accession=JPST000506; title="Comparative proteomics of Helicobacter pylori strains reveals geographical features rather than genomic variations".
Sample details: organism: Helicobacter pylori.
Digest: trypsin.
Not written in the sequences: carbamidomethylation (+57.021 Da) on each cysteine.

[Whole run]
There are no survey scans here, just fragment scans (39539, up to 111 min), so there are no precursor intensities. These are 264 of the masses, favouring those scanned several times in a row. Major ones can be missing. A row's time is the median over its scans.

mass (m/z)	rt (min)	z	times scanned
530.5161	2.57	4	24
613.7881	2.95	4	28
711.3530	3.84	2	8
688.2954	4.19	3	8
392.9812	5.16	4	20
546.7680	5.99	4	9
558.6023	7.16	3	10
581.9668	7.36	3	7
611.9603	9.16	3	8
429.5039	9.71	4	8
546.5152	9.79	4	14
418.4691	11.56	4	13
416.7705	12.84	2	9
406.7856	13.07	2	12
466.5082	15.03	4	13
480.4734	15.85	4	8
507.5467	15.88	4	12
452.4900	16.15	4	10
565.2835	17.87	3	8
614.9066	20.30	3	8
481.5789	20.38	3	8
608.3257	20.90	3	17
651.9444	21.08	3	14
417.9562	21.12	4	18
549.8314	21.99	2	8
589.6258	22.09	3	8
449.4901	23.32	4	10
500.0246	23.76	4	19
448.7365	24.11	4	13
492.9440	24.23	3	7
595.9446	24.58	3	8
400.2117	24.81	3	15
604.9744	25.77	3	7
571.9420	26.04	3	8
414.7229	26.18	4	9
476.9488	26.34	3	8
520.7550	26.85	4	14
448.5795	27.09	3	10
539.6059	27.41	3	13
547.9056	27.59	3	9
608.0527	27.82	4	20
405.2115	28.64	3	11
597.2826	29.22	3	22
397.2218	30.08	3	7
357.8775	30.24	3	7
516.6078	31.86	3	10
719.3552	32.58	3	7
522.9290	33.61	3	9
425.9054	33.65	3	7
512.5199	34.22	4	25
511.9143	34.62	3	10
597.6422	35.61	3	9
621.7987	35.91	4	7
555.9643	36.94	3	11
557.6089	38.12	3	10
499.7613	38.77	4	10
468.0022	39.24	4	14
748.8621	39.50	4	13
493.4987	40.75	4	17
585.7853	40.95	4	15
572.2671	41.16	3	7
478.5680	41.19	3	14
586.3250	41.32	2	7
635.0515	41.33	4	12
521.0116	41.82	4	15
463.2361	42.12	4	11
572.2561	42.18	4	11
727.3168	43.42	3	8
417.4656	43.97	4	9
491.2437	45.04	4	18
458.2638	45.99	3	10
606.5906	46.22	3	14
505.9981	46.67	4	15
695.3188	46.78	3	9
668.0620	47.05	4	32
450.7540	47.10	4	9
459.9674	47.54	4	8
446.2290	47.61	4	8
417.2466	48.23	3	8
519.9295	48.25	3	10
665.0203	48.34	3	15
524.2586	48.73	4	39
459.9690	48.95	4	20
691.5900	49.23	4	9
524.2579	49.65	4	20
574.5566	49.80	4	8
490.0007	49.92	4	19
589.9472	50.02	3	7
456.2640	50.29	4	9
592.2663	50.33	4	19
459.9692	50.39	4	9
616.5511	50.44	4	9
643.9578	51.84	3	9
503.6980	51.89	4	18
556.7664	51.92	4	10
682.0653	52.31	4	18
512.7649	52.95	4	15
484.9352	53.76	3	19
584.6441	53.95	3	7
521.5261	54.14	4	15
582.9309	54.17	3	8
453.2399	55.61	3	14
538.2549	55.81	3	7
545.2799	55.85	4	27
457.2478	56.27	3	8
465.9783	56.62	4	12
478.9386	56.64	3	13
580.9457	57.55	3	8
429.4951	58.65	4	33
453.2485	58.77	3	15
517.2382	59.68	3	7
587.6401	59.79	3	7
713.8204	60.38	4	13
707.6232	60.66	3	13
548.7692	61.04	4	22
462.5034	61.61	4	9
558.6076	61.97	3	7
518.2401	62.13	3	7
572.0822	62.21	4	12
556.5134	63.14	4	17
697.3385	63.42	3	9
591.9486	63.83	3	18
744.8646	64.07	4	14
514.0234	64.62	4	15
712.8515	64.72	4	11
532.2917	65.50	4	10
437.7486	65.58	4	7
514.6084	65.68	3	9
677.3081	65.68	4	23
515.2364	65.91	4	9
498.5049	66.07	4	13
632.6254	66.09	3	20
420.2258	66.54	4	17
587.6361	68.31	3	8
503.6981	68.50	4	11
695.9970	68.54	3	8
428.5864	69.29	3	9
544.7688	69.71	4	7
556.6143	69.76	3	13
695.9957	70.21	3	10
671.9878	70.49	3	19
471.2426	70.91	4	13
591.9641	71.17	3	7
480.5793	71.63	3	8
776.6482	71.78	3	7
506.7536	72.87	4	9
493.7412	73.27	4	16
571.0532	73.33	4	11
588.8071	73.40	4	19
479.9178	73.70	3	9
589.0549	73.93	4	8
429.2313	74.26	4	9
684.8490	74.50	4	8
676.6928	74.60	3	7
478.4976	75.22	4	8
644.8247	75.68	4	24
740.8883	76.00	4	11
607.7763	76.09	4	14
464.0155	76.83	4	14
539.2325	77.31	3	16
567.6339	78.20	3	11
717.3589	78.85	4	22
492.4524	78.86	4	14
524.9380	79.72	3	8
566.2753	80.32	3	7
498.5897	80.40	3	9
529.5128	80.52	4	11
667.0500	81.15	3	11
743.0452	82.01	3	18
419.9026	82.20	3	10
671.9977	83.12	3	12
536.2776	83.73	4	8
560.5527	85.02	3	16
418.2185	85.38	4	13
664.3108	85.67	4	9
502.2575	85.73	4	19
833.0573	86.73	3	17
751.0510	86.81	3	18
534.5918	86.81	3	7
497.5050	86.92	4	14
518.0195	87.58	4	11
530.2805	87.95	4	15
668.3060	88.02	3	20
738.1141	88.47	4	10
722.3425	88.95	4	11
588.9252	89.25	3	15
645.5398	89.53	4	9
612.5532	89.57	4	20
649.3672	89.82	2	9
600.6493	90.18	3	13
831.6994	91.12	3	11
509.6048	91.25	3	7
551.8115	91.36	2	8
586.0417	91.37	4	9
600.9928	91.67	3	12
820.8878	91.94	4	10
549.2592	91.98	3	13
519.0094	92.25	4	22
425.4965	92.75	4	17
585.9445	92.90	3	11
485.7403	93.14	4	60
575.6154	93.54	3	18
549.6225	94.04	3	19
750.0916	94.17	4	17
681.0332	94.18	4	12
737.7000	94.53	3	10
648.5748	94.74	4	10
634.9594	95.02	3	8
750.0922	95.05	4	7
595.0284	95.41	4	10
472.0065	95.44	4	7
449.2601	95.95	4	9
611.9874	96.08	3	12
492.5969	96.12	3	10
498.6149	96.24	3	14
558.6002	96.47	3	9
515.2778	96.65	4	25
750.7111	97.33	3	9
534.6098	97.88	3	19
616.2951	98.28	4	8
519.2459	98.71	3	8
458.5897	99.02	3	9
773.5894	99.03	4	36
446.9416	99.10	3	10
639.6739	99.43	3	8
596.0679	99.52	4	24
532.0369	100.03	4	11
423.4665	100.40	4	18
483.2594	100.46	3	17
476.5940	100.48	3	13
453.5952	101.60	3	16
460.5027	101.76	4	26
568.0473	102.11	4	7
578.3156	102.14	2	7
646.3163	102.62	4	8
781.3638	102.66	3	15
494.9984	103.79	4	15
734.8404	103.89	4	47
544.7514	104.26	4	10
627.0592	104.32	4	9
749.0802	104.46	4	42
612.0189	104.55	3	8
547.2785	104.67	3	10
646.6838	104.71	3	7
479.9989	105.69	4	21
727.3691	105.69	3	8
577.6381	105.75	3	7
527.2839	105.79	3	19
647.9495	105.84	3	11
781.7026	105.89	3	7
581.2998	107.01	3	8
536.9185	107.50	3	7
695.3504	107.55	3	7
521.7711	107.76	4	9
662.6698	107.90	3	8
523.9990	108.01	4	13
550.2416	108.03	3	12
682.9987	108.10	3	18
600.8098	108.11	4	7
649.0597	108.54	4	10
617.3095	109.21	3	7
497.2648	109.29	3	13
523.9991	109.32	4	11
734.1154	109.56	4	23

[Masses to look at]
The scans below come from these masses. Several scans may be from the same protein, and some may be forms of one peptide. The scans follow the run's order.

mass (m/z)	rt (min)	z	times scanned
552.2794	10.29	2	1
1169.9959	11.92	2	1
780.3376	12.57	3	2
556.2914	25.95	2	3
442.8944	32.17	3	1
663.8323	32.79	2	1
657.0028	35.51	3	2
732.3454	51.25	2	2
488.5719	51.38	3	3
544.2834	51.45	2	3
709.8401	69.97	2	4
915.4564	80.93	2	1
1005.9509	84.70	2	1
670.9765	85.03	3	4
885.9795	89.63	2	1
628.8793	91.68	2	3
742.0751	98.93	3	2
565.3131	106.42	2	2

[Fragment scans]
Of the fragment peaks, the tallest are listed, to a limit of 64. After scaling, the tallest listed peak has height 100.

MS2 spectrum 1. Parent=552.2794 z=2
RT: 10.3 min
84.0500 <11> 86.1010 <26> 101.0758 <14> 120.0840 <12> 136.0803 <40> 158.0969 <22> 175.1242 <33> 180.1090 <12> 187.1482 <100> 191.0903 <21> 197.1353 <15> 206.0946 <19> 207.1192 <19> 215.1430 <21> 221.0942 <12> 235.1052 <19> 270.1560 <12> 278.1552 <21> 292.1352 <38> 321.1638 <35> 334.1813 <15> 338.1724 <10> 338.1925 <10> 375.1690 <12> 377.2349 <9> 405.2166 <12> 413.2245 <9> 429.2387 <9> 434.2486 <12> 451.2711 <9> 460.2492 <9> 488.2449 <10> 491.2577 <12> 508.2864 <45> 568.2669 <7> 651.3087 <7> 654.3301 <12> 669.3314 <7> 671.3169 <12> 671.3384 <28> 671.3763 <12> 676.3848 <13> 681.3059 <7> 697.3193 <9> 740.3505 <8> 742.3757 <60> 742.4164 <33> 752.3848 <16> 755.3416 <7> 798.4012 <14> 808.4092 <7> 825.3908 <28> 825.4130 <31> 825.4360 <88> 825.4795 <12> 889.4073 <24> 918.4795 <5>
Interpretation: TLM[Oxidation]AYGLYR
Confidence in the match: near certain
From: Outer membrane protein (AM496_02780, A0ABD4B6N4)
Interpreted peaks: 158.0969 -> y1-NH3+, 175.1242 -> y1+, 187.1482 -> a2+, 197.1353 -> b2-H2O+, 215.1430 -> b2+, 221.0942 -> YG internal, 235.1052 -> AY internal, 321.1638 -> y2-NH3+, 334.1813 -> a3+, 338.1724 -> y2+, 434.2486 -> y3-NH3+, 451.2711 -> y3+, 491.2577 -> y4-NH3+, 508.2864 -> y4+, 654.3301 -> y5-NH3+, 671.3384 -> y5+, 742.3757 -> y6+, 825.4130 -> y7-CH4SO+, 889.4073 -> y7+

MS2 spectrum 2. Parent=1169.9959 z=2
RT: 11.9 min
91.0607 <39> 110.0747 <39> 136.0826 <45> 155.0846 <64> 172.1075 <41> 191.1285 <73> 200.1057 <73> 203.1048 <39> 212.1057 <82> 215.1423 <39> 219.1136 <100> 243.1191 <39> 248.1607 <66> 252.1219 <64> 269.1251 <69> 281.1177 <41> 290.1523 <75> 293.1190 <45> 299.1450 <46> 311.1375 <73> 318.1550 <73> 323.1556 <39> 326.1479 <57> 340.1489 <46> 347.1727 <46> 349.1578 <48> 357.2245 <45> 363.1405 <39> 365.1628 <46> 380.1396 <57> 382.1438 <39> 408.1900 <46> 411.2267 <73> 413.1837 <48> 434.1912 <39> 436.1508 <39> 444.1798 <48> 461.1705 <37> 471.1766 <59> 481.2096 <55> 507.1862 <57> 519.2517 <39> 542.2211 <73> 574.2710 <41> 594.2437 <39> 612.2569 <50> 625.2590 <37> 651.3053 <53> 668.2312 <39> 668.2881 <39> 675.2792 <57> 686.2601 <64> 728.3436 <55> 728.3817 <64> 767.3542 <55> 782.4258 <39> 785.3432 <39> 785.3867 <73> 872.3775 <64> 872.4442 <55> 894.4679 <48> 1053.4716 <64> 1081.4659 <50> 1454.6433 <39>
Interpretation: APNGSDSQQGYQSFSGPGYYTK
Confidence in the match: very likely
From: Outer membrane protein (AM496_02780, A0ABD4B6N4)
Interpreted peaks: 248.1607 -> y2+, 340.1489 -> b4+, 411.2267 -> y3+, 542.2211 -> b6+, 574.2710 -> y4+, 728.3436 -> y6+, 767.3542 -> y7-H2O+, 785.3867 -> y7+, 872.4442 -> y8+, 1454.6433 -> y13+

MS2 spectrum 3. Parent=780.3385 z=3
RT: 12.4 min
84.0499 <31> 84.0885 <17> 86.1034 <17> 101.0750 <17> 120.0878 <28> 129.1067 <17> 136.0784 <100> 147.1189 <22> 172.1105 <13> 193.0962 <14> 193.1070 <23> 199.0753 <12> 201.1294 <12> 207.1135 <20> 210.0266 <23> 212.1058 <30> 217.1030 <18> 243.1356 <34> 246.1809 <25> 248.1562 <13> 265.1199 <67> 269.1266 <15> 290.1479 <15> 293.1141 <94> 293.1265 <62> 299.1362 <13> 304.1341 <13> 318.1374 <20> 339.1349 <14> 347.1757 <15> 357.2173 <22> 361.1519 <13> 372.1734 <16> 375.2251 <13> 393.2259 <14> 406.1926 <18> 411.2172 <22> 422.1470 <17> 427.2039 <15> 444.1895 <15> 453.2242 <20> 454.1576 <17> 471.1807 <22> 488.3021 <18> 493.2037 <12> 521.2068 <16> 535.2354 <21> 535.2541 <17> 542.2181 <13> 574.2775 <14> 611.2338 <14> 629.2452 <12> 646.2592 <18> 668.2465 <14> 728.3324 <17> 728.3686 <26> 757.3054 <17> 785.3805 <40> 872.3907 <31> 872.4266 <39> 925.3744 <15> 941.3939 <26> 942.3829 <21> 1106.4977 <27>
The same neutral mass as scan 2, in a different charge state. The peaks in common include scan 2's b6+, y2+, y3+, y4+, y7+ and y8+.
Interpretation: APNGSDSQQGYQSFSGPGYYTK
Confidence in the match: near certain
From: Outer membrane protein (AM496_02780, A0ABD4B6N4)
Interpreted peaks: 136.0784 -> imm Y, 248.1562 -> y2+, 265.1199 -> b3-H2O+, 269.1266 -> PNG internal, 299.1362 -> SGPG internal, 318.1374 -> PGY internal, 393.2259 -> y3-H2O+, 411.2172 -> y3+, 427.2039 -> b5+, 471.1807 -> PNGSD internal, 542.2181 -> b6+, 574.2775 -> y4+, 611.2338 -> b7-H2O+, 629.2452 -> b7+, 728.3686 -> y6+, 757.3054 -> b8+, 785.3805 -> y7+, 872.4266 -> y8+, 925.3744 -> b10-NH3+, 942.3829 -> b10+, 1106.4977 -> y10+

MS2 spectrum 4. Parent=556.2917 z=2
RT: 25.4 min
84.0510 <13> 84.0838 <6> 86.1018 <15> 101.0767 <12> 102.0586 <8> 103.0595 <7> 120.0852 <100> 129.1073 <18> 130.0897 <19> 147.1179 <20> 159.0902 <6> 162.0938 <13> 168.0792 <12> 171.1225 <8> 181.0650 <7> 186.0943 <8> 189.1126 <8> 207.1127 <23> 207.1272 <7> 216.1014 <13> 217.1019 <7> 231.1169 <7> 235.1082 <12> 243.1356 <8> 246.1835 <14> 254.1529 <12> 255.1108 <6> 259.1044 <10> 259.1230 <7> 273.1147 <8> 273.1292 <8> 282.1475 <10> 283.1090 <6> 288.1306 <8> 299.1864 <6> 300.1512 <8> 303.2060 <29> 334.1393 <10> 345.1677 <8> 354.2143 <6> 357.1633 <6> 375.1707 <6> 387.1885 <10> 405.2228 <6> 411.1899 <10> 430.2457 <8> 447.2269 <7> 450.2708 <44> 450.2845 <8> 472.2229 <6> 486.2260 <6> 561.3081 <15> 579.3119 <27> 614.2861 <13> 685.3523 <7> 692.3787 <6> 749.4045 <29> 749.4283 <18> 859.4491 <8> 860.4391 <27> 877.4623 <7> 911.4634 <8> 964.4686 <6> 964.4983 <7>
Interpretation: FSQGIEFGVK
Confidence in the match: near certain
From: a variant or close relative of Outer membrane protein (AM496_02780, A0ABD4B6N4)
Interpreted peaks: 84.0838 -> imm K-NH3, 120.0852 -> a1+, 130.0897 -> y1-NH3+, 147.1179 -> y1+, 207.1127 -> a2+, 216.1014 -> SQ internal, 217.1019 -> b2-H2O+, 235.1082 -> b2+, 243.1356 -> IE internal, 246.1835 -> y2+, 255.1108 -> SQG-H2O internal, 273.1147 -> SQG internal, 282.1475 -> GIE-H2O internal, 300.1512 -> GIE internal, 303.2060 -> y3+, 334.1393 -> EFG internal, 345.1677 -> b3-H2O+, 430.2457 -> y8-H2O++, 447.2269 -> GIEF internal, 450.2708 -> y4+, 561.3081 -> y5-H2O+, 579.3119 -> y5+, 692.3787 -> y6+, 749.4283 -> y7+, 859.4491 -> y8-H2O+, 860.4391 -> y8-NH3+, 877.4623 -> y8+, 964.4983 -> y9+

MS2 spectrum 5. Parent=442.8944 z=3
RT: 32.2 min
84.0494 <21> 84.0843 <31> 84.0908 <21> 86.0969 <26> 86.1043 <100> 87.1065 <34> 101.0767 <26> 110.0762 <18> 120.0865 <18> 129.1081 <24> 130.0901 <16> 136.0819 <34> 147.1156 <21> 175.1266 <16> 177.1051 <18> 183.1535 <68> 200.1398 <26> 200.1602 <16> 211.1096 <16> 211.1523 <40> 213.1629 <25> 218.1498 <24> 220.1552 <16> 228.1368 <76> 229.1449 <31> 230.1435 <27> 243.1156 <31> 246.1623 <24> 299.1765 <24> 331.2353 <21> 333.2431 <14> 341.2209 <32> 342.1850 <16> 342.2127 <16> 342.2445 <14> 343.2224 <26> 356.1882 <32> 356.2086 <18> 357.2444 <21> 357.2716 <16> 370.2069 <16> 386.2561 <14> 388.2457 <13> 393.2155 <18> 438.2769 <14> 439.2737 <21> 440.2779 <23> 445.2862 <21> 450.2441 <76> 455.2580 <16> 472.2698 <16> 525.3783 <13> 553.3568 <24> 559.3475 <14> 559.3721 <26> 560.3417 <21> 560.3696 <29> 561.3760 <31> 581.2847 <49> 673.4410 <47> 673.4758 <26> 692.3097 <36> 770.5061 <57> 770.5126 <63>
Interpretation: INQVYQMGFAR
Confidence in the match: near certain
From: a variant or close relative of Outer membrane protein (AM496_02780, A0ABD4B6N4)
Interpreted peaks: 86.0969 -> imm L/I, 200.1398 -> a2+, 211.1096 -> b2-NH3+, 228.1368 -> b2+, 246.1623 -> y2+, 356.1882 -> b3+, 393.2155 -> y3+, 450.2441 -> y4+, 455.2580 -> b4+, 581.2847 -> y5+, 692.3097 -> y6-NH3+

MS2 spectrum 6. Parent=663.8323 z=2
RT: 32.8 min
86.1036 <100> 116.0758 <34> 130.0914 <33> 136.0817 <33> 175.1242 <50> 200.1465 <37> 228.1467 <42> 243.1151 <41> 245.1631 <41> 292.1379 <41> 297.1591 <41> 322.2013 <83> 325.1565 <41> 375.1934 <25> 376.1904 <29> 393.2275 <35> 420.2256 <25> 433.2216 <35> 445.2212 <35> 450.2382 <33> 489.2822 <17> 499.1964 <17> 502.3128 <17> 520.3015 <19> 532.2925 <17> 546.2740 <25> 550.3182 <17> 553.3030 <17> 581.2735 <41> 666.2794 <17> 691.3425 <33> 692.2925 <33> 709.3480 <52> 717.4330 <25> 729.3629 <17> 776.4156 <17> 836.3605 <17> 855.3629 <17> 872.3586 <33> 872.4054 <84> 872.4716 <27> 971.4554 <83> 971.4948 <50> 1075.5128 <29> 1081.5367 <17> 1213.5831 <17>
Interpretation: INQVYQMGFAR
Confidence in the match: near certain
From: a variant or close relative of Outer membrane protein (AM496_02780, A0ABD4B6N4)
Interpreted peaks: 175.1242 -> y1+, 200.1465 -> a2+, 228.1467 -> y2-H2O+, 376.1904 -> y3-NH3+, 393.2275 -> y3+, 433.2216 -> y4-NH3+, 450.2382 -> y4+, 581.2735 -> y5+, 692.2925 -> y6-NH3+, 709.3480 -> y6+, 729.3629 -> b6-NH3+, 855.3629 -> y7-NH3+, 872.4054 -> y7+, 971.4948 -> y8+, 1081.5367 -> b9+, 1213.5831 -> y10+

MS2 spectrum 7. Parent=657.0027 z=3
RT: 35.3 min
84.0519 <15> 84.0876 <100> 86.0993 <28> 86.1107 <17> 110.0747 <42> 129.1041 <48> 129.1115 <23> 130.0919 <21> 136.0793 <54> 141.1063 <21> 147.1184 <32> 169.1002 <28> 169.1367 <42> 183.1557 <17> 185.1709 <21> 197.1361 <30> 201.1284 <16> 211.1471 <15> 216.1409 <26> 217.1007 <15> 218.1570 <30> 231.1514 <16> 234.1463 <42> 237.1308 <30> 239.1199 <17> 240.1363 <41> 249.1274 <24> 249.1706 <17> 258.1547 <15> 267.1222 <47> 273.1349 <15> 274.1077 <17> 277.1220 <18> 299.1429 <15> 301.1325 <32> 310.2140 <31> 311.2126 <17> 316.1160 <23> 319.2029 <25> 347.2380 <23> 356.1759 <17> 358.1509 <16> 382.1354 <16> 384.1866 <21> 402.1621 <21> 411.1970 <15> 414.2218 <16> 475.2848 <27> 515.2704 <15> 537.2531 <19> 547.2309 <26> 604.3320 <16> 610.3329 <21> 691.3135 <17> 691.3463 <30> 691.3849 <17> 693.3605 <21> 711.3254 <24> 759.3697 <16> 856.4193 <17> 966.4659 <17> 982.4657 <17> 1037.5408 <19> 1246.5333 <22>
Interpretation: IPVLYHTYYQSEGVTAK
Confidence in the match: near certain
From: Outer membrane protein (AM496_02780, A0ABD4B6N4)
Interpreted peaks: 86.0993 -> imm L/I, 129.1041 -> y1-H2O+, 147.1184 -> y1+, 183.1557 -> a2+, 201.1284 -> y2-NH3+, 211.1471 -> b2+, 218.1570 -> y2+, 310.2140 -> b3+, 319.2029 -> y3+, 475.2848 -> y5+, 604.3320 -> y6+, 691.3463 -> y7+, 982.4657 -> y9+

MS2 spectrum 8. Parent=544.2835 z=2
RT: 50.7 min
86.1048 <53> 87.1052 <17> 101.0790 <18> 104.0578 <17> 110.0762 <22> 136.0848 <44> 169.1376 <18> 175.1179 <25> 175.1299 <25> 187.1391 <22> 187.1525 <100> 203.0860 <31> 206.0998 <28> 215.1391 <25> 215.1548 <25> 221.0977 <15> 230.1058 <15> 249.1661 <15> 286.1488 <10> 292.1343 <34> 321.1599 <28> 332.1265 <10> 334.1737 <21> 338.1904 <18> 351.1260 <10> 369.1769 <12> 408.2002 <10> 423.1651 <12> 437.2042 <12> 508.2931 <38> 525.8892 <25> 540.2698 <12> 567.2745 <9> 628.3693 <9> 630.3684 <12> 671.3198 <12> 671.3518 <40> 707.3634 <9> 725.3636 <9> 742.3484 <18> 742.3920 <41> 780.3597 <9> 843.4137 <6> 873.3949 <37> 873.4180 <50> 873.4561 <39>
Relative to scan 1, this peptide measures about 15.99 Da lighter. Shared peaks include scan 1's b2+, y1+, y4+, y5+ and y6+. Shifted by that mass: scan 1's y7+ to 873.4180.
Interpretation: TLMAYGLYR
Confidence in the match: near certain
From: Outer membrane protein (AM496_02780, A0ABD4B6N4)
Interpreted peaks: 175.1179 -> y1+, 187.1391 -> a2+, 215.1391 -> b2+, 292.1343 -> AYG internal, 321.1599 -> y2-NH3+, 334.1737 -> YGL internal, 338.1904 -> y2+, 423.1651 -> MAYG internal, 437.2042 -> y7++, 508.2931 -> y4+, 671.3518 -> y5+, 725.3636 -> y6-NH3+, 742.3920 -> y6+, 873.4180 -> y7+

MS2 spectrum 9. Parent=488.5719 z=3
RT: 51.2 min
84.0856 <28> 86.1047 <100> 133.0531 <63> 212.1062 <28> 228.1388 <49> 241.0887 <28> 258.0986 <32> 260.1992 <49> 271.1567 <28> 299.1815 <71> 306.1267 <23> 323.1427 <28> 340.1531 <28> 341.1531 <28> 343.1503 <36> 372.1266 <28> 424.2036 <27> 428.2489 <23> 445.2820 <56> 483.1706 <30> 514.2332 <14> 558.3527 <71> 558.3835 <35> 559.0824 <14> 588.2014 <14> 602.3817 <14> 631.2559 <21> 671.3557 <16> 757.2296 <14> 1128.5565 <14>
Interpretation: EQTCCNIINALK
Confidence in the match: very likely
From: DUF262 domain-containing protein (HGK51_07450, A0ABD7CDZ7)
Interpreted peaks: 241.0887 -> b2-NH3+, 258.0986 -> b2+, 260.1992 -> y2+, 341.1531 -> b3-H2O+, 428.2489 -> y4-NH3+, 445.2820 -> y4+, 558.3527 -> y5+

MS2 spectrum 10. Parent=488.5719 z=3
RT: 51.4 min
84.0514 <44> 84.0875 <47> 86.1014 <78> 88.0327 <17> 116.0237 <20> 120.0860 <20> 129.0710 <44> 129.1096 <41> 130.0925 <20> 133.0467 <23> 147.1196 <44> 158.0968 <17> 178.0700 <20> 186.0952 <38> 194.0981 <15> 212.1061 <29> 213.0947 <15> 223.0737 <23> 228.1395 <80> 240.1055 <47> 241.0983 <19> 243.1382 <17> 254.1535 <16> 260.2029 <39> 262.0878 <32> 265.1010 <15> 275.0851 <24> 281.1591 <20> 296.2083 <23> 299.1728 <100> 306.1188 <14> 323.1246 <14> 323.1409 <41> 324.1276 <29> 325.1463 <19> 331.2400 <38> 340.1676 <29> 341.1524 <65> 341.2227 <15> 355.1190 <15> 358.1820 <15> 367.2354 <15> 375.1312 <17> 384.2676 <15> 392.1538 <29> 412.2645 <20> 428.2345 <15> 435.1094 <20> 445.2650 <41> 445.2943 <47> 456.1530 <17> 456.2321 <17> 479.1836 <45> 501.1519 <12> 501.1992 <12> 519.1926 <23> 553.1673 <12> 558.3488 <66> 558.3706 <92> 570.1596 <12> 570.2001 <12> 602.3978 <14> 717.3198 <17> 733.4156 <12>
Interpretation: EQTCCNIINALK
Confidence in the match: very likely
From: DUF262 domain-containing protein (HGK51_07450, A0ABD7CDZ7)
Interpreted peaks: 130.0925 -> y1-NH3+, 133.0467 -> imm C(cam), 147.1196 -> y1+, 240.1055 -> b2-H2O+, 260.2029 -> y2+, 331.2400 -> y3+, 341.1524 -> b3-H2O+, 445.2943 -> y4+, 501.1992 -> b4-H2O+, 519.1926 -> b4+, 558.3706 -> y5+

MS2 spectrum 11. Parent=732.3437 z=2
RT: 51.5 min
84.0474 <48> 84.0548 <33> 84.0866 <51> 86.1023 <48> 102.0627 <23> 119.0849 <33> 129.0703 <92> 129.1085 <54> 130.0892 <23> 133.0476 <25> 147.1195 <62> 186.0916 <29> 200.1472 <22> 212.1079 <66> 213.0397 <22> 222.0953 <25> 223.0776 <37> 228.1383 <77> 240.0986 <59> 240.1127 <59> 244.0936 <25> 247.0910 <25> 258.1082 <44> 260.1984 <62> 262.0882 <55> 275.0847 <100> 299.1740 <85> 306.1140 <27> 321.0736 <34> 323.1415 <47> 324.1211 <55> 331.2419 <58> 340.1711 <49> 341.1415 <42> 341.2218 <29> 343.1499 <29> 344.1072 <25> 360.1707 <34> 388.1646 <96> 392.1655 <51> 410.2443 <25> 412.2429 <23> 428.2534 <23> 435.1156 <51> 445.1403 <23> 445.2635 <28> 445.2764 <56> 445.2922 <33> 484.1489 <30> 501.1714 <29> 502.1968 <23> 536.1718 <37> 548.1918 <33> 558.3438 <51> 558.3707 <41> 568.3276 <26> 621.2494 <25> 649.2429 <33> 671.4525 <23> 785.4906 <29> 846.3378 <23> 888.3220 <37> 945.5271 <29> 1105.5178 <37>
Same neutral mass as scan 10, in a different charge state and at about the same time. Shared peaks include scan 10's y1+, y2+, y3+ and y5+.
Interpretation: EQTCCNIINALK
Confidence in the match: near certain
From: DUF262 domain-containing protein (HGK51_07450, A0ABD7CDZ7)
Interpreted peaks: 84.0474 -> imm E-H2O, 130.0892 -> y1-NH3+, 147.1195 -> y1+, 240.0986 -> b2-H2O+, 258.1082 -> b2+, 260.1984 -> y2+, 299.1740 -> INA internal, 331.2419 -> y3+, 341.1415 -> b3-H2O+, 341.2218 -> NII internal, 388.1646 -> CNI internal, 428.2534 -> y4-NH3+, 435.1156 -> CCN internal, 445.2764 -> y4+, 501.1714 -> b4-H2O+, 548.1918 -> CCNI internal, 558.3707 -> y5+, 671.4525 -> y6+, 785.4906 -> y7+, 888.3220 -> b7-H2O+, 945.5271 -> y8+, 1105.5178 -> y9+

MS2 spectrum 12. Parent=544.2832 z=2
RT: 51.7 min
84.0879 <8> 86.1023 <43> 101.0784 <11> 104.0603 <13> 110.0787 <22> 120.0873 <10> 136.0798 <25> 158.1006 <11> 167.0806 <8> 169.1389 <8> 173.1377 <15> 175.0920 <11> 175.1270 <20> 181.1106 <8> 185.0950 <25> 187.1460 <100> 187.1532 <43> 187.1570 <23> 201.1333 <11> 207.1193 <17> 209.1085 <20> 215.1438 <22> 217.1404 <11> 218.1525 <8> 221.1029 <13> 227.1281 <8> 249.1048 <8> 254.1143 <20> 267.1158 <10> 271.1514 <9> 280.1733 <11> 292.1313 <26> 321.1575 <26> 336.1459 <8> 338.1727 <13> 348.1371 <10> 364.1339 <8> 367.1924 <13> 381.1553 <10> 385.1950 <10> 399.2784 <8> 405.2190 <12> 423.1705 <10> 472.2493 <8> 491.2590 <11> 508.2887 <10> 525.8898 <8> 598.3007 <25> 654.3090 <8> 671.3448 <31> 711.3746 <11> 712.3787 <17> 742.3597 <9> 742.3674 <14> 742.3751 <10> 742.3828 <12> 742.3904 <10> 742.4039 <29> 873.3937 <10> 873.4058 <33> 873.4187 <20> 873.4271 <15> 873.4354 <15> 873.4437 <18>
The same precursor as scan 8. Recurring here: scan 8's b2+, y4+, y5+, y6+ and y7+.
Interpretation: TLMAYGLYR
Confidence in the match: near certain
From: Outer membrane protein (AM496_02780, A0ABD4B6N4)
Interpreted peaks: 187.1460 -> a2+, 215.1438 -> b2+, 292.1313 -> AYG internal, 321.1575 -> y2-NH3+, 338.1727 -> y2+, 405.2190 -> AYGL internal, 423.1705 -> MAYG internal, 491.2590 -> y4-NH3+, 508.2887 -> y4+, 654.3090 -> y5-NH3+, 671.3448 -> y5+, 742.3904 -> y6+, 873.4271 -> y7+

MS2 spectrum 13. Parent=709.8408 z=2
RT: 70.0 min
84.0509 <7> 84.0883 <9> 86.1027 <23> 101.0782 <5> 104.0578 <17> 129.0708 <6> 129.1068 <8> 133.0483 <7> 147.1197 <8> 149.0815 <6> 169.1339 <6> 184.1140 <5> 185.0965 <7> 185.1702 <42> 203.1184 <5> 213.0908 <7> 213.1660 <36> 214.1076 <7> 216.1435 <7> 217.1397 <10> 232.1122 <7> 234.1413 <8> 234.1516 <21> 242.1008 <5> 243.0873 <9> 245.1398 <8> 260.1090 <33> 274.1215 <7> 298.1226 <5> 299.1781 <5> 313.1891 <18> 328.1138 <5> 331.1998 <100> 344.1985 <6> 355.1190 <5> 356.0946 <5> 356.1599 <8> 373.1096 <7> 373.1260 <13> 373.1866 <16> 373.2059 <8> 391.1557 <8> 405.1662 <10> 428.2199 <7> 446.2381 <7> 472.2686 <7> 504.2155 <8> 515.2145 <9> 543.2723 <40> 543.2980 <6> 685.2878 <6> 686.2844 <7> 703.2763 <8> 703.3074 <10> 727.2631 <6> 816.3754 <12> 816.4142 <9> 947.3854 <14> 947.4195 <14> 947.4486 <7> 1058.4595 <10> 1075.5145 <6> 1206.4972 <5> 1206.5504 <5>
Interpretation: VLMQMLCPDPSK
Confidence in the match: near certain
From: Outer membrane protein (AM496_02780, A0ABD4B6N4)
Interpreted peaks: 185.0965 -> PS internal, 185.1702 -> a2+, 213.0908 -> PD internal, 213.1660 -> b2+, 232.1122 -> MQ-CO internal, 234.1413 -> y2+, 260.1090 -> MQ internal, 274.1215 -> LC internal, 313.1891 -> y3-H2O+, 331.1998 -> y3+, 344.1985 -> b3+, 373.1866 -> LMQ internal, 405.1662 -> MLC internal, 428.2199 -> y4-H2O+, 446.2381 -> y4+, 472.2686 -> b4+, 543.2723 -> y5+, 685.2878 -> y6-H2O+, 686.2844 -> y6-NH3+, 703.3074 -> y6+, 816.3754 -> y7+, 947.4195 -> y8+, 1058.4595 -> y9-NH3+, 1075.5145 -> y9+, 1206.5504 -> y10+

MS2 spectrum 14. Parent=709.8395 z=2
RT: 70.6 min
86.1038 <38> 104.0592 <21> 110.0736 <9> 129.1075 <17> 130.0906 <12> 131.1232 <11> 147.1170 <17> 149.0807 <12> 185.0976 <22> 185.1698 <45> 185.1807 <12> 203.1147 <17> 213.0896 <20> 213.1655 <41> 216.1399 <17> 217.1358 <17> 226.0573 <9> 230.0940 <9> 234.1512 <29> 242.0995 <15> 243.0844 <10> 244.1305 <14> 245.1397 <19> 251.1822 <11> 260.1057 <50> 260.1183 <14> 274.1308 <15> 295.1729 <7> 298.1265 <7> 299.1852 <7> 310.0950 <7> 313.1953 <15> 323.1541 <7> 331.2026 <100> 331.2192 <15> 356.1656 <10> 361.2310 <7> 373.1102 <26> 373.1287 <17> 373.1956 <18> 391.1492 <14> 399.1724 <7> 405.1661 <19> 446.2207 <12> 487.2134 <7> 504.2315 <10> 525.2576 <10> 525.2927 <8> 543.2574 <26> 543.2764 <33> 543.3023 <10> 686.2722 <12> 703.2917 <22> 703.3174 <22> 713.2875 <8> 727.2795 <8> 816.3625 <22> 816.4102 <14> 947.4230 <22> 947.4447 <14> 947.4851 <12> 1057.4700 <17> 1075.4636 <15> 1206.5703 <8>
Same precursor as scan 13. Recurring here: scan 13's b2+, y3+, y5+, y6+, y8+ and y10+.
Interpretation: VLMQMLCPDPSK
Confidence in the match: near certain
From: Outer membrane protein (AM496_02780, A0ABD4B6N4)
Interpreted peaks: 129.1075 -> y1-H2O+, 130.0906 -> y1-NH3+, 147.1170 -> y1+, 185.1698 -> a2+, 213.1655 -> b2+, 216.1399 -> y2-H2O+, 234.1512 -> y2+, 313.1953 -> y3-H2O+, 331.2026 -> y3+, 373.1287 -> CPD internal, 373.1956 -> LMQ internal, 391.1492 -> MQM internal, 405.1661 -> MLC internal, 446.2207 -> y4+, 504.2315 -> LMQM internal, 525.2576 -> y5-H2O+, 543.2764 -> y5+, 686.2722 -> y6-NH3+, 703.3174 -> y6+, 816.4102 -> y7+, 947.4230 -> y8+, 1057.4700 -> y9-H2O+, 1075.4636 -> y9+, 1206.5703 -> y10+

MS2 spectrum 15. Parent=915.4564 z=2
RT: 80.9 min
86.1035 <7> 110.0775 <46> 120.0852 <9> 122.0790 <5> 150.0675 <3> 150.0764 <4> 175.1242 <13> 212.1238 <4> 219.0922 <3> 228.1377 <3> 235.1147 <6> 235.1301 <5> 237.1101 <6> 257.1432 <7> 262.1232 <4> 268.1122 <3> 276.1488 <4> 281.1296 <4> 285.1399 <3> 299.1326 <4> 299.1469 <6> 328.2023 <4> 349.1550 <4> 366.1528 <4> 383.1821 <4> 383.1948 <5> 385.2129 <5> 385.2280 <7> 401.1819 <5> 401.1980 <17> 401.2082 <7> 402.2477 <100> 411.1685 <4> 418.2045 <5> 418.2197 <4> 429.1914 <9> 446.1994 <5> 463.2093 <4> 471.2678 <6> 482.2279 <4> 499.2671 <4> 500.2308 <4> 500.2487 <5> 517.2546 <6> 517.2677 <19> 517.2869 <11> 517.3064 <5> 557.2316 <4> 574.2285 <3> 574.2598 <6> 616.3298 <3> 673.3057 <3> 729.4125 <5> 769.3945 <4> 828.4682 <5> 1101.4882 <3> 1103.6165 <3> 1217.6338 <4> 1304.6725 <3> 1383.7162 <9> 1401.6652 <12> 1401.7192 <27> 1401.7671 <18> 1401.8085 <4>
Interpretation: VEKNEEVQNNEAALDK
Confidence in the match: toss-up
Other contenders: QYHPDLNKTKEAEEK (long shot)
From: Flagellar biosynthesis anti-sigma factor FlgM (AA977_05160, A0A1A9HEW6), if the peptide is right
Interpreted peaks under the best match: 429.1914 -> y8-NH3++, 471.2678 -> b4+, 517.3064 -> y5+

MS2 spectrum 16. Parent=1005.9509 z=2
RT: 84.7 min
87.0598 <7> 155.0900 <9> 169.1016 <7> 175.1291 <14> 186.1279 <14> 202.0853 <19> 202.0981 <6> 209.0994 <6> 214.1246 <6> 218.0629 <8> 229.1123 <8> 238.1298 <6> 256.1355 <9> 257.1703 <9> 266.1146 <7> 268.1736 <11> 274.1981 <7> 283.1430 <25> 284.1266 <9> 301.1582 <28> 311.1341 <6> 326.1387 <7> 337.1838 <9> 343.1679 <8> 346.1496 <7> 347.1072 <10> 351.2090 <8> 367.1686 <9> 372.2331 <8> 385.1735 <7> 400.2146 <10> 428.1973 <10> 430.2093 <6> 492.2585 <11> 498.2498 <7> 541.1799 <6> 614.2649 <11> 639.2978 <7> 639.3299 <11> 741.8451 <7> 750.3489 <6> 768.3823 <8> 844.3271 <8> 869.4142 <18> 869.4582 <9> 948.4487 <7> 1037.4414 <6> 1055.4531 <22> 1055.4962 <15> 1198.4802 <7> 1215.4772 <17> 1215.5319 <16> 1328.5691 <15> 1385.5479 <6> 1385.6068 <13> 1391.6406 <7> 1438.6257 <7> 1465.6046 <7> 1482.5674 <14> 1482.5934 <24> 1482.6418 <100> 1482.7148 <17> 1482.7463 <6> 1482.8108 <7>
Interpretation: VSNVEPGLCGETEFSMVR
Confidence in the match: near certain
From: NAD(P)-dependent oxidoreductase (C2842_01845, A0AAC8SAK0)
Interpreted peaks: 169.1016 -> b2-H2O+, 202.0853 -> SN internal, 218.0629 -> CG internal, 257.1703 -> y2-NH3+, 274.1981 -> y2+, 283.1430 -> b3-H2O+, 284.1266 -> b3-NH3+, 301.1582 -> b3+, 343.1679 -> NVE internal, 347.1072 -> CGE internal, 400.2146 -> b4+, 428.1973 -> PGLC internal, 492.2585 -> y4+, 614.2649 -> PGLCGE internal, 639.3299 -> y5+, 741.8451 -> y13++, 750.3489 -> y6-H2O+, 768.3823 -> y6+, 869.4142 -> y7+, 1037.4414 -> y9-H2O+, 1055.4962 -> y9+, 1198.4802 -> y10-NH3+, 1215.5319 -> y10+, 1328.5691 -> y11+, 1385.6068 -> y12+, 1465.6046 -> y13-NH3+, 1482.6418 -> y13+

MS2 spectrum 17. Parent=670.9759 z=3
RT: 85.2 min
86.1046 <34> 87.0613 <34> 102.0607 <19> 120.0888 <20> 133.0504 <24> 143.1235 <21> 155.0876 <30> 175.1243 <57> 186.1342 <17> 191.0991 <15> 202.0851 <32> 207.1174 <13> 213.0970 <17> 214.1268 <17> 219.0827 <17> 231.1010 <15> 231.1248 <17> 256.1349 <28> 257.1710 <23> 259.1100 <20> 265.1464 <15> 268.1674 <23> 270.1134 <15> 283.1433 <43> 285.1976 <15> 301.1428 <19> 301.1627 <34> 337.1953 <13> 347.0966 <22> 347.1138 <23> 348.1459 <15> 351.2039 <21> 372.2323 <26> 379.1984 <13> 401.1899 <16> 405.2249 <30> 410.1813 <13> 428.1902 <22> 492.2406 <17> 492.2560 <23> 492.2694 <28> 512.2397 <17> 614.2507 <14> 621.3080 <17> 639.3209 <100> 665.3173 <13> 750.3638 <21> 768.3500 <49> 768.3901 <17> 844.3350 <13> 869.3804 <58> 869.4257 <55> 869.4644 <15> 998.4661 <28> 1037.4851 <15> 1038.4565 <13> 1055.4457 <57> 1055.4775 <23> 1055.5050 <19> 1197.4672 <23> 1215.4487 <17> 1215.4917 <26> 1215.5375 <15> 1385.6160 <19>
The same neutral mass as scan 16, at another charge and at about the same time. The peaks in common include scan 16's y4+, y5+, y6+, y7+, y9+ and y12+.
Interpretation: VSNVEPGLCGETEFSMVR
Confidence in the match: near certain
From: NAD(P)-dependent oxidoreductase (C2842_01845, A0AAC8SAK0)
Interpreted peaks: 175.1243 -> y1+, 257.1710 -> y2-NH3+, 268.1674 -> PGL internal, 283.1433 -> b3-H2O+, 301.1428 -> b3+, 347.0966 -> CGE internal, 405.2249 -> y3+, 428.1902 -> PGLC internal, 492.2560 -> y4+, 512.2397 -> b5-NH3+, 614.2507 -> PGLCGE internal, 621.3080 -> y5-H2O+, 639.3209 -> y5+, 665.3173 -> p-NH3+++, 750.3638 -> y6-H2O+, 768.3901 -> y6+, 869.4257 -> y7+, 998.4661 -> y8+, 1037.4851 -> y9-H2O+, 1038.4565 -> y9-NH3+, 1055.4775 -> y9+, 1197.4672 -> y10-H2O+, 1215.4917 -> y10+, 1385.6160 -> y12+

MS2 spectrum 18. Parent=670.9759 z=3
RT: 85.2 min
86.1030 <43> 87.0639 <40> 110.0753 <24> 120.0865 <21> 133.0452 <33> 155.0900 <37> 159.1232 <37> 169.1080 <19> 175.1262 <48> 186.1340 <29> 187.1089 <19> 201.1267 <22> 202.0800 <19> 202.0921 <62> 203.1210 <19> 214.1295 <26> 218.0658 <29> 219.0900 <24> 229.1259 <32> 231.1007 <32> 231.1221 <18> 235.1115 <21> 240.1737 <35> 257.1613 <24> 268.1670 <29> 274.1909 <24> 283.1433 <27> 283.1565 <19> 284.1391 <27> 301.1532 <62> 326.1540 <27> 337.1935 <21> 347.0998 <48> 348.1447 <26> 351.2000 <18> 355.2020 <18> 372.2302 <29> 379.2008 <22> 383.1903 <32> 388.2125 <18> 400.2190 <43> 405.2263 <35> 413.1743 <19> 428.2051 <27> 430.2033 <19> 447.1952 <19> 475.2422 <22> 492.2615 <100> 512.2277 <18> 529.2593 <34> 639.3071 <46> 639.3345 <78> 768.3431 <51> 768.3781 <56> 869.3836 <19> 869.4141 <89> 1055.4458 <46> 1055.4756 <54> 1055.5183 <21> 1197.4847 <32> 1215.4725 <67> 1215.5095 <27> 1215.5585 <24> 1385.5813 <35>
Same precursor as scan 17 and at about the same time. The peaks in common include scan 17's y3+, y4+, y5+, y6+, y7+, y9+ and y10+.
Interpretation: VSNVEPGLCGETEFSMVR
Confidence in the match: near certain
From: NAD(P)-dependent oxidoreductase (C2842_01845, A0AAC8SAK0)
Interpreted peaks: 133.0452 -> imm C(cam), 187.1089 -> b2+, 203.1210 -> y3++, 257.1613 -> y2-NH3+, 268.1670 -> PGL internal, 274.1909 -> y2+, 283.1433 -> b3-H2O+, 301.1532 -> b3+, 347.0998 -> CGE internal, 372.2302 -> a4+, 383.1903 -> b4-NH3+, 388.2125 -> y3-NH3+, 400.2190 -> b4+, 405.2263 -> y3+, 475.2422 -> y4-NH3+, 492.2615 -> y4+, 512.2277 -> b5-NH3+, 529.2593 -> b5+, 639.3345 -> y5+, 768.3781 -> y6+, 869.4141 -> y7+, 1055.4756 -> y9+, 1197.4847 -> y10-H2O+, 1215.5095 -> y10+, 1385.5813 -> y12+

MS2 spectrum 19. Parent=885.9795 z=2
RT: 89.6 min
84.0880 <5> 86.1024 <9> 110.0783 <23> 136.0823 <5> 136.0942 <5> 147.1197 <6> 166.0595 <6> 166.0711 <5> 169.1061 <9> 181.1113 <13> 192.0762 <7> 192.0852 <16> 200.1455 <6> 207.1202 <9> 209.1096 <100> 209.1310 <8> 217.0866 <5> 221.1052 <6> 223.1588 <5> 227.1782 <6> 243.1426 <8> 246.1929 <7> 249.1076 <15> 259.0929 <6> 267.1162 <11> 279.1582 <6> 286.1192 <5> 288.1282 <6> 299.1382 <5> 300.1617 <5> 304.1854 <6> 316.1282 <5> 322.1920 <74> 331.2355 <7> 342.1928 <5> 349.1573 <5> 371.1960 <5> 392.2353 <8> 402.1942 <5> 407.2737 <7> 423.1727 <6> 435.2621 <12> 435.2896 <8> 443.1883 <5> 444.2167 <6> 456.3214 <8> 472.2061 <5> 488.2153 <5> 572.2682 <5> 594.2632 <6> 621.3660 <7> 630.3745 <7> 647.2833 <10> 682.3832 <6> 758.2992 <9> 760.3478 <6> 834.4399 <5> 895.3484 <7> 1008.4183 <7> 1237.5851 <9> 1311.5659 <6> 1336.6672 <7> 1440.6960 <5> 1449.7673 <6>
Interpretation: AHILVSGATSGFGLEIAK
Confidence in the match: very likely
From: NAD(P)-dependent oxidoreductase (C2842_01845, A0AAC8SAK0)
Interpreted peaks: 181.1113 -> a2+, 209.1096 -> b2+, 304.1854 -> b3-H2O+, 322.1920 -> b3+, 331.2355 -> y3+, 407.2737 -> a4+, 435.2621 -> b4+, 621.3660 -> b6+, 630.3745 -> y6+, 834.4399 -> y8+, 1237.5851 -> y13+, 1336.6672 -> y14+, 1440.6960 -> b15+, 1449.7673 -> y15+

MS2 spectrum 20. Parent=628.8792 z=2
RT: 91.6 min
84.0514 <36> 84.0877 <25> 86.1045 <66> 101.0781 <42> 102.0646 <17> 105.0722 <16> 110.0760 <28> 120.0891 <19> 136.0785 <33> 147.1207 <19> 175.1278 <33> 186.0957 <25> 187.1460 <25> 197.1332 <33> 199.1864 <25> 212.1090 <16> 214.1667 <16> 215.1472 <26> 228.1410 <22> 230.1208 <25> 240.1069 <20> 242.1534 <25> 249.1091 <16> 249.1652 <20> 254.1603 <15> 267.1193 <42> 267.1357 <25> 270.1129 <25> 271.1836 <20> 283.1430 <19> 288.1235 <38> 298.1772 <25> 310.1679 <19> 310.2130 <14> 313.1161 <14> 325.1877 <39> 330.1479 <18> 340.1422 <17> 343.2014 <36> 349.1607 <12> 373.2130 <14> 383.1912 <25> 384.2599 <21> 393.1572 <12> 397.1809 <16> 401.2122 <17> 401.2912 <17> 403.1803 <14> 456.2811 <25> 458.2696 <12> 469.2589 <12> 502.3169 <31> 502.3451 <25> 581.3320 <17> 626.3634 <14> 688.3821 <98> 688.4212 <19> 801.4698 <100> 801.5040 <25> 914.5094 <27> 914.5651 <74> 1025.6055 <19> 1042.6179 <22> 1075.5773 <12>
Interpretation: LTQLIGETLIR
Confidence in the match: toss-up
Other contenders: LTQLIGETLLR (toss-up)
From: Outer membrane protein (AM496_02780, A0ABD4B6N4)
Interpreted peaks under the best match: 187.1460 -> a2+, 197.1332 -> b2-H2O+, 215.1472 -> b2+, 270.1129 -> GET-H2O internal, 271.1836 -> y2-NH3+, 288.1235 -> GET internal, 325.1877 -> b3-H2O+, 343.2014 -> b3+, 384.2599 -> y3-NH3+, 401.2912 -> y3+, 456.2811 -> b4+, 502.3451 -> y4+, 626.3634 -> b6+, 688.3821 -> y6+, 801.4698 -> y7+, 914.5651 -> y8+, 1025.6055 -> y9-NH3+, 1042.6179 -> y9+

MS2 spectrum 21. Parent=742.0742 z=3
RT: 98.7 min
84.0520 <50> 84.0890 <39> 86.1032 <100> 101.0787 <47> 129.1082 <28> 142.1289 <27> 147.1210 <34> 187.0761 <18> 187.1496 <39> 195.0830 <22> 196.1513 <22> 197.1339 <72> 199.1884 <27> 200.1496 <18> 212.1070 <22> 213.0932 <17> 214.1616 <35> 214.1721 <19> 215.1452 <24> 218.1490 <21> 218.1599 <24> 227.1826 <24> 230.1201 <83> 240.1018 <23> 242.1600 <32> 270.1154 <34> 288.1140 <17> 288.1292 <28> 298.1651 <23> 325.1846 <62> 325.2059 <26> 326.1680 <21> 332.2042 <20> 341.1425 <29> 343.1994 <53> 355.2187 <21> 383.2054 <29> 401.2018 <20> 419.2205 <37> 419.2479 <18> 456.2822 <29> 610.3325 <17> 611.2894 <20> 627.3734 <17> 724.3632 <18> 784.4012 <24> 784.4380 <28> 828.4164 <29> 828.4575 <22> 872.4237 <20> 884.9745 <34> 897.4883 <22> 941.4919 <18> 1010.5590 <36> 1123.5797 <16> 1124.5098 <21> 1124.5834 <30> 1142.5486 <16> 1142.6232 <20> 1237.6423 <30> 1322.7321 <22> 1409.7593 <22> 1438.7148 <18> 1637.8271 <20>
Interpretation: LTQLIGETLIRNPENLSNAK
Confidence in the match: toss-up
Other contenders: LTQLIGETLLRNPENLSNAK (toss-up)
From: Outer membrane protein (AM496_02780, A0ABD4B6N4)
Interpreted peaks under the best match: 187.1496 -> a2+, 197.1339 -> b2-H2O+, 215.1452 -> b2+, 218.1490 -> y2+, 288.1140 -> GET internal, 325.1846 -> b3-H2O+, 326.1680 -> b3-NH3+, 332.2042 -> y3+, 341.1425 -> NPE internal, 343.1994 -> b3+, 401.2018 -> y4-H2O+, 419.2205 -> y4+, 456.2822 -> b4+, 828.4575 -> y15++, 872.4237 -> y8+, 884.9745 -> y16++, 941.4919 -> y17++, 1124.5834 -> y10-H2O+, 1142.6232 -> y10+, 1237.6423 -> y11-H2O+, 1637.8271 -> y15-H2O+

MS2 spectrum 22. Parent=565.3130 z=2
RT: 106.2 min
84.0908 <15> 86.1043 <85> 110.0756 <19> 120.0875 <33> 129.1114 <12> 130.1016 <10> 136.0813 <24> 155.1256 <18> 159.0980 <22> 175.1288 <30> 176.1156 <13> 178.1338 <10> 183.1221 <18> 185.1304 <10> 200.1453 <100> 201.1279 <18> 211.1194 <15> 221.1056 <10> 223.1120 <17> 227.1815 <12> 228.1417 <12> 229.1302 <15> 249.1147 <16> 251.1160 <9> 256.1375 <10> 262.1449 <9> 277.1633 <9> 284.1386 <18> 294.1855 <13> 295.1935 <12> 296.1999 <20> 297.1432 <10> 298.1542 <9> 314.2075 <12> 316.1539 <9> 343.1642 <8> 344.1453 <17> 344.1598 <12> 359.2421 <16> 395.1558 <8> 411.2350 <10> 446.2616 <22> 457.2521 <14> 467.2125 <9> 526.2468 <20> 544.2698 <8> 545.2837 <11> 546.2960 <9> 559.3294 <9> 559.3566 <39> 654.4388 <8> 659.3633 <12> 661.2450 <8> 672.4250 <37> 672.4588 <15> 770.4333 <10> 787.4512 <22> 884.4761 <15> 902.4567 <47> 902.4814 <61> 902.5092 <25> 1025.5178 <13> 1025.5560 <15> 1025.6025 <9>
Interpretation: NIDDILSIAR
Confidence in the match: very likely
From: DUF262 domain-containing protein (HGK51_07450, A0ABD7CDZ7)
Interpreted peaks: 129.1114 -> imm R, 200.1453 -> a2+, 228.1417 -> b2+, 229.1302 -> y2-NH3+, 296.1999 -> ILS-H2O internal, 314.2075 -> ILS internal, 343.1642 -> b3+, 344.1453 -> IDD internal, 359.2421 -> y3+, 446.2616 -> y4+, 559.3566 -> y5+, 654.4388 -> y6-H2O+, 672.4250 -> y6+, 770.4333 -> y7-NH3+, 787.4512 -> y7+, 884.4761 -> b8+, 902.4814 -> y8+

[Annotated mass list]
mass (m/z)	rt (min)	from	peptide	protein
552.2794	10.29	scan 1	TLM[Oxidation]AYGLYR	Outer membrane protein (A0ABD4B6N4)
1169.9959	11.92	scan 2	APNGSDSQQGYQSFSGPGYYTK	Outer membrane protein (A0ABD4B6N4)
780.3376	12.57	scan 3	APNGSDSQQGYQSFSGPGYYTK	Outer membrane protein (A0ABD4B6N4)
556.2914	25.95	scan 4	FSQGIEFGVK	a variant or close relative of Outer membrane protein (A0ABD4B6N4)
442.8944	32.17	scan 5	INQVYQMGFAR	a variant or close relative of Outer membrane protein (A0ABD4B6N4)
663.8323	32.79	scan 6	INQVYQMGFAR	a variant or close relative of Outer membrane protein (A0ABD4B6N4)
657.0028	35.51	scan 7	IPVLYHTYYQSEGVTAK	Outer membrane protein (A0ABD4B6N4)
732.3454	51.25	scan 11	EQTCCNIINALK	DUF262 domain-containing protein (A0ABD7CDZ7)
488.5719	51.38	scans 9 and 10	EQTCCNIINALK	DUF262 domain-containing protein (A0ABD7CDZ7)
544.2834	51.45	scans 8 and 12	TLMAYGLYR	Outer membrane protein (A0ABD4B6N4)
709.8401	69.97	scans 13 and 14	VLMQMLCPDPSK	Outer membrane protein (A0ABD4B6N4)
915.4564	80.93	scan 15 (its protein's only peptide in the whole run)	VEKNEEVQNNEAALDK (uncertain)	Flagellar biosynthesis anti-sigma factor FlgM (A0A1A9HEW6), if the peptide is right (rests on one peptide)
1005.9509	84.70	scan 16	VSNVEPGLCGETEFSMVR	NAD(P)-dependent oxidoreductase (A0AAC8SAK0)
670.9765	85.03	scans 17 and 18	VSNVEPGLCGETEFSMVR	NAD(P)-dependent oxidoreductase (A0AAC8SAK0)
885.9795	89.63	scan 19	AHILVSGATSGFGLEIAK	NAD(P)-dependent oxidoreductase (A0AAC8SAK0)
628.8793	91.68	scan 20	LTQLIGETLIR (I or L uncertain)	Outer membrane protein (A0ABD4B6N4)
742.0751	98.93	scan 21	LTQLIGETLIRNPENLSNAK (I or L uncertain)	Outer membrane protein (A0ABD4B6N4)
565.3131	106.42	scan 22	NIDDILSIAR	DUF262 domain-containing protein (A0ABD7CDZ7)

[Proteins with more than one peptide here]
- Scans 1, 2, 3, 4, 5, 6, 7, 8, 12, 13, 14, 20 and 21: 8 peptides of Outer membrane protein (AM496_02780, A0ABD4B6N4) or of its close relatives.
- Scans 9, 10, 11 and 22: 2 peptides of DUF262 domain-containing protein (HGK51_07450, A0ABD7CDZ7). These scans cover residues 385-396 and 400-409 of its 578 residues.
- Scans 16, 17, 18 and 19: 2 peptides of NAD(P)-dependent oxidoreductase (C2842_01845, A0AAC8SAK0). These scans cover residues 2-19 and 173-190 of its 250 residues.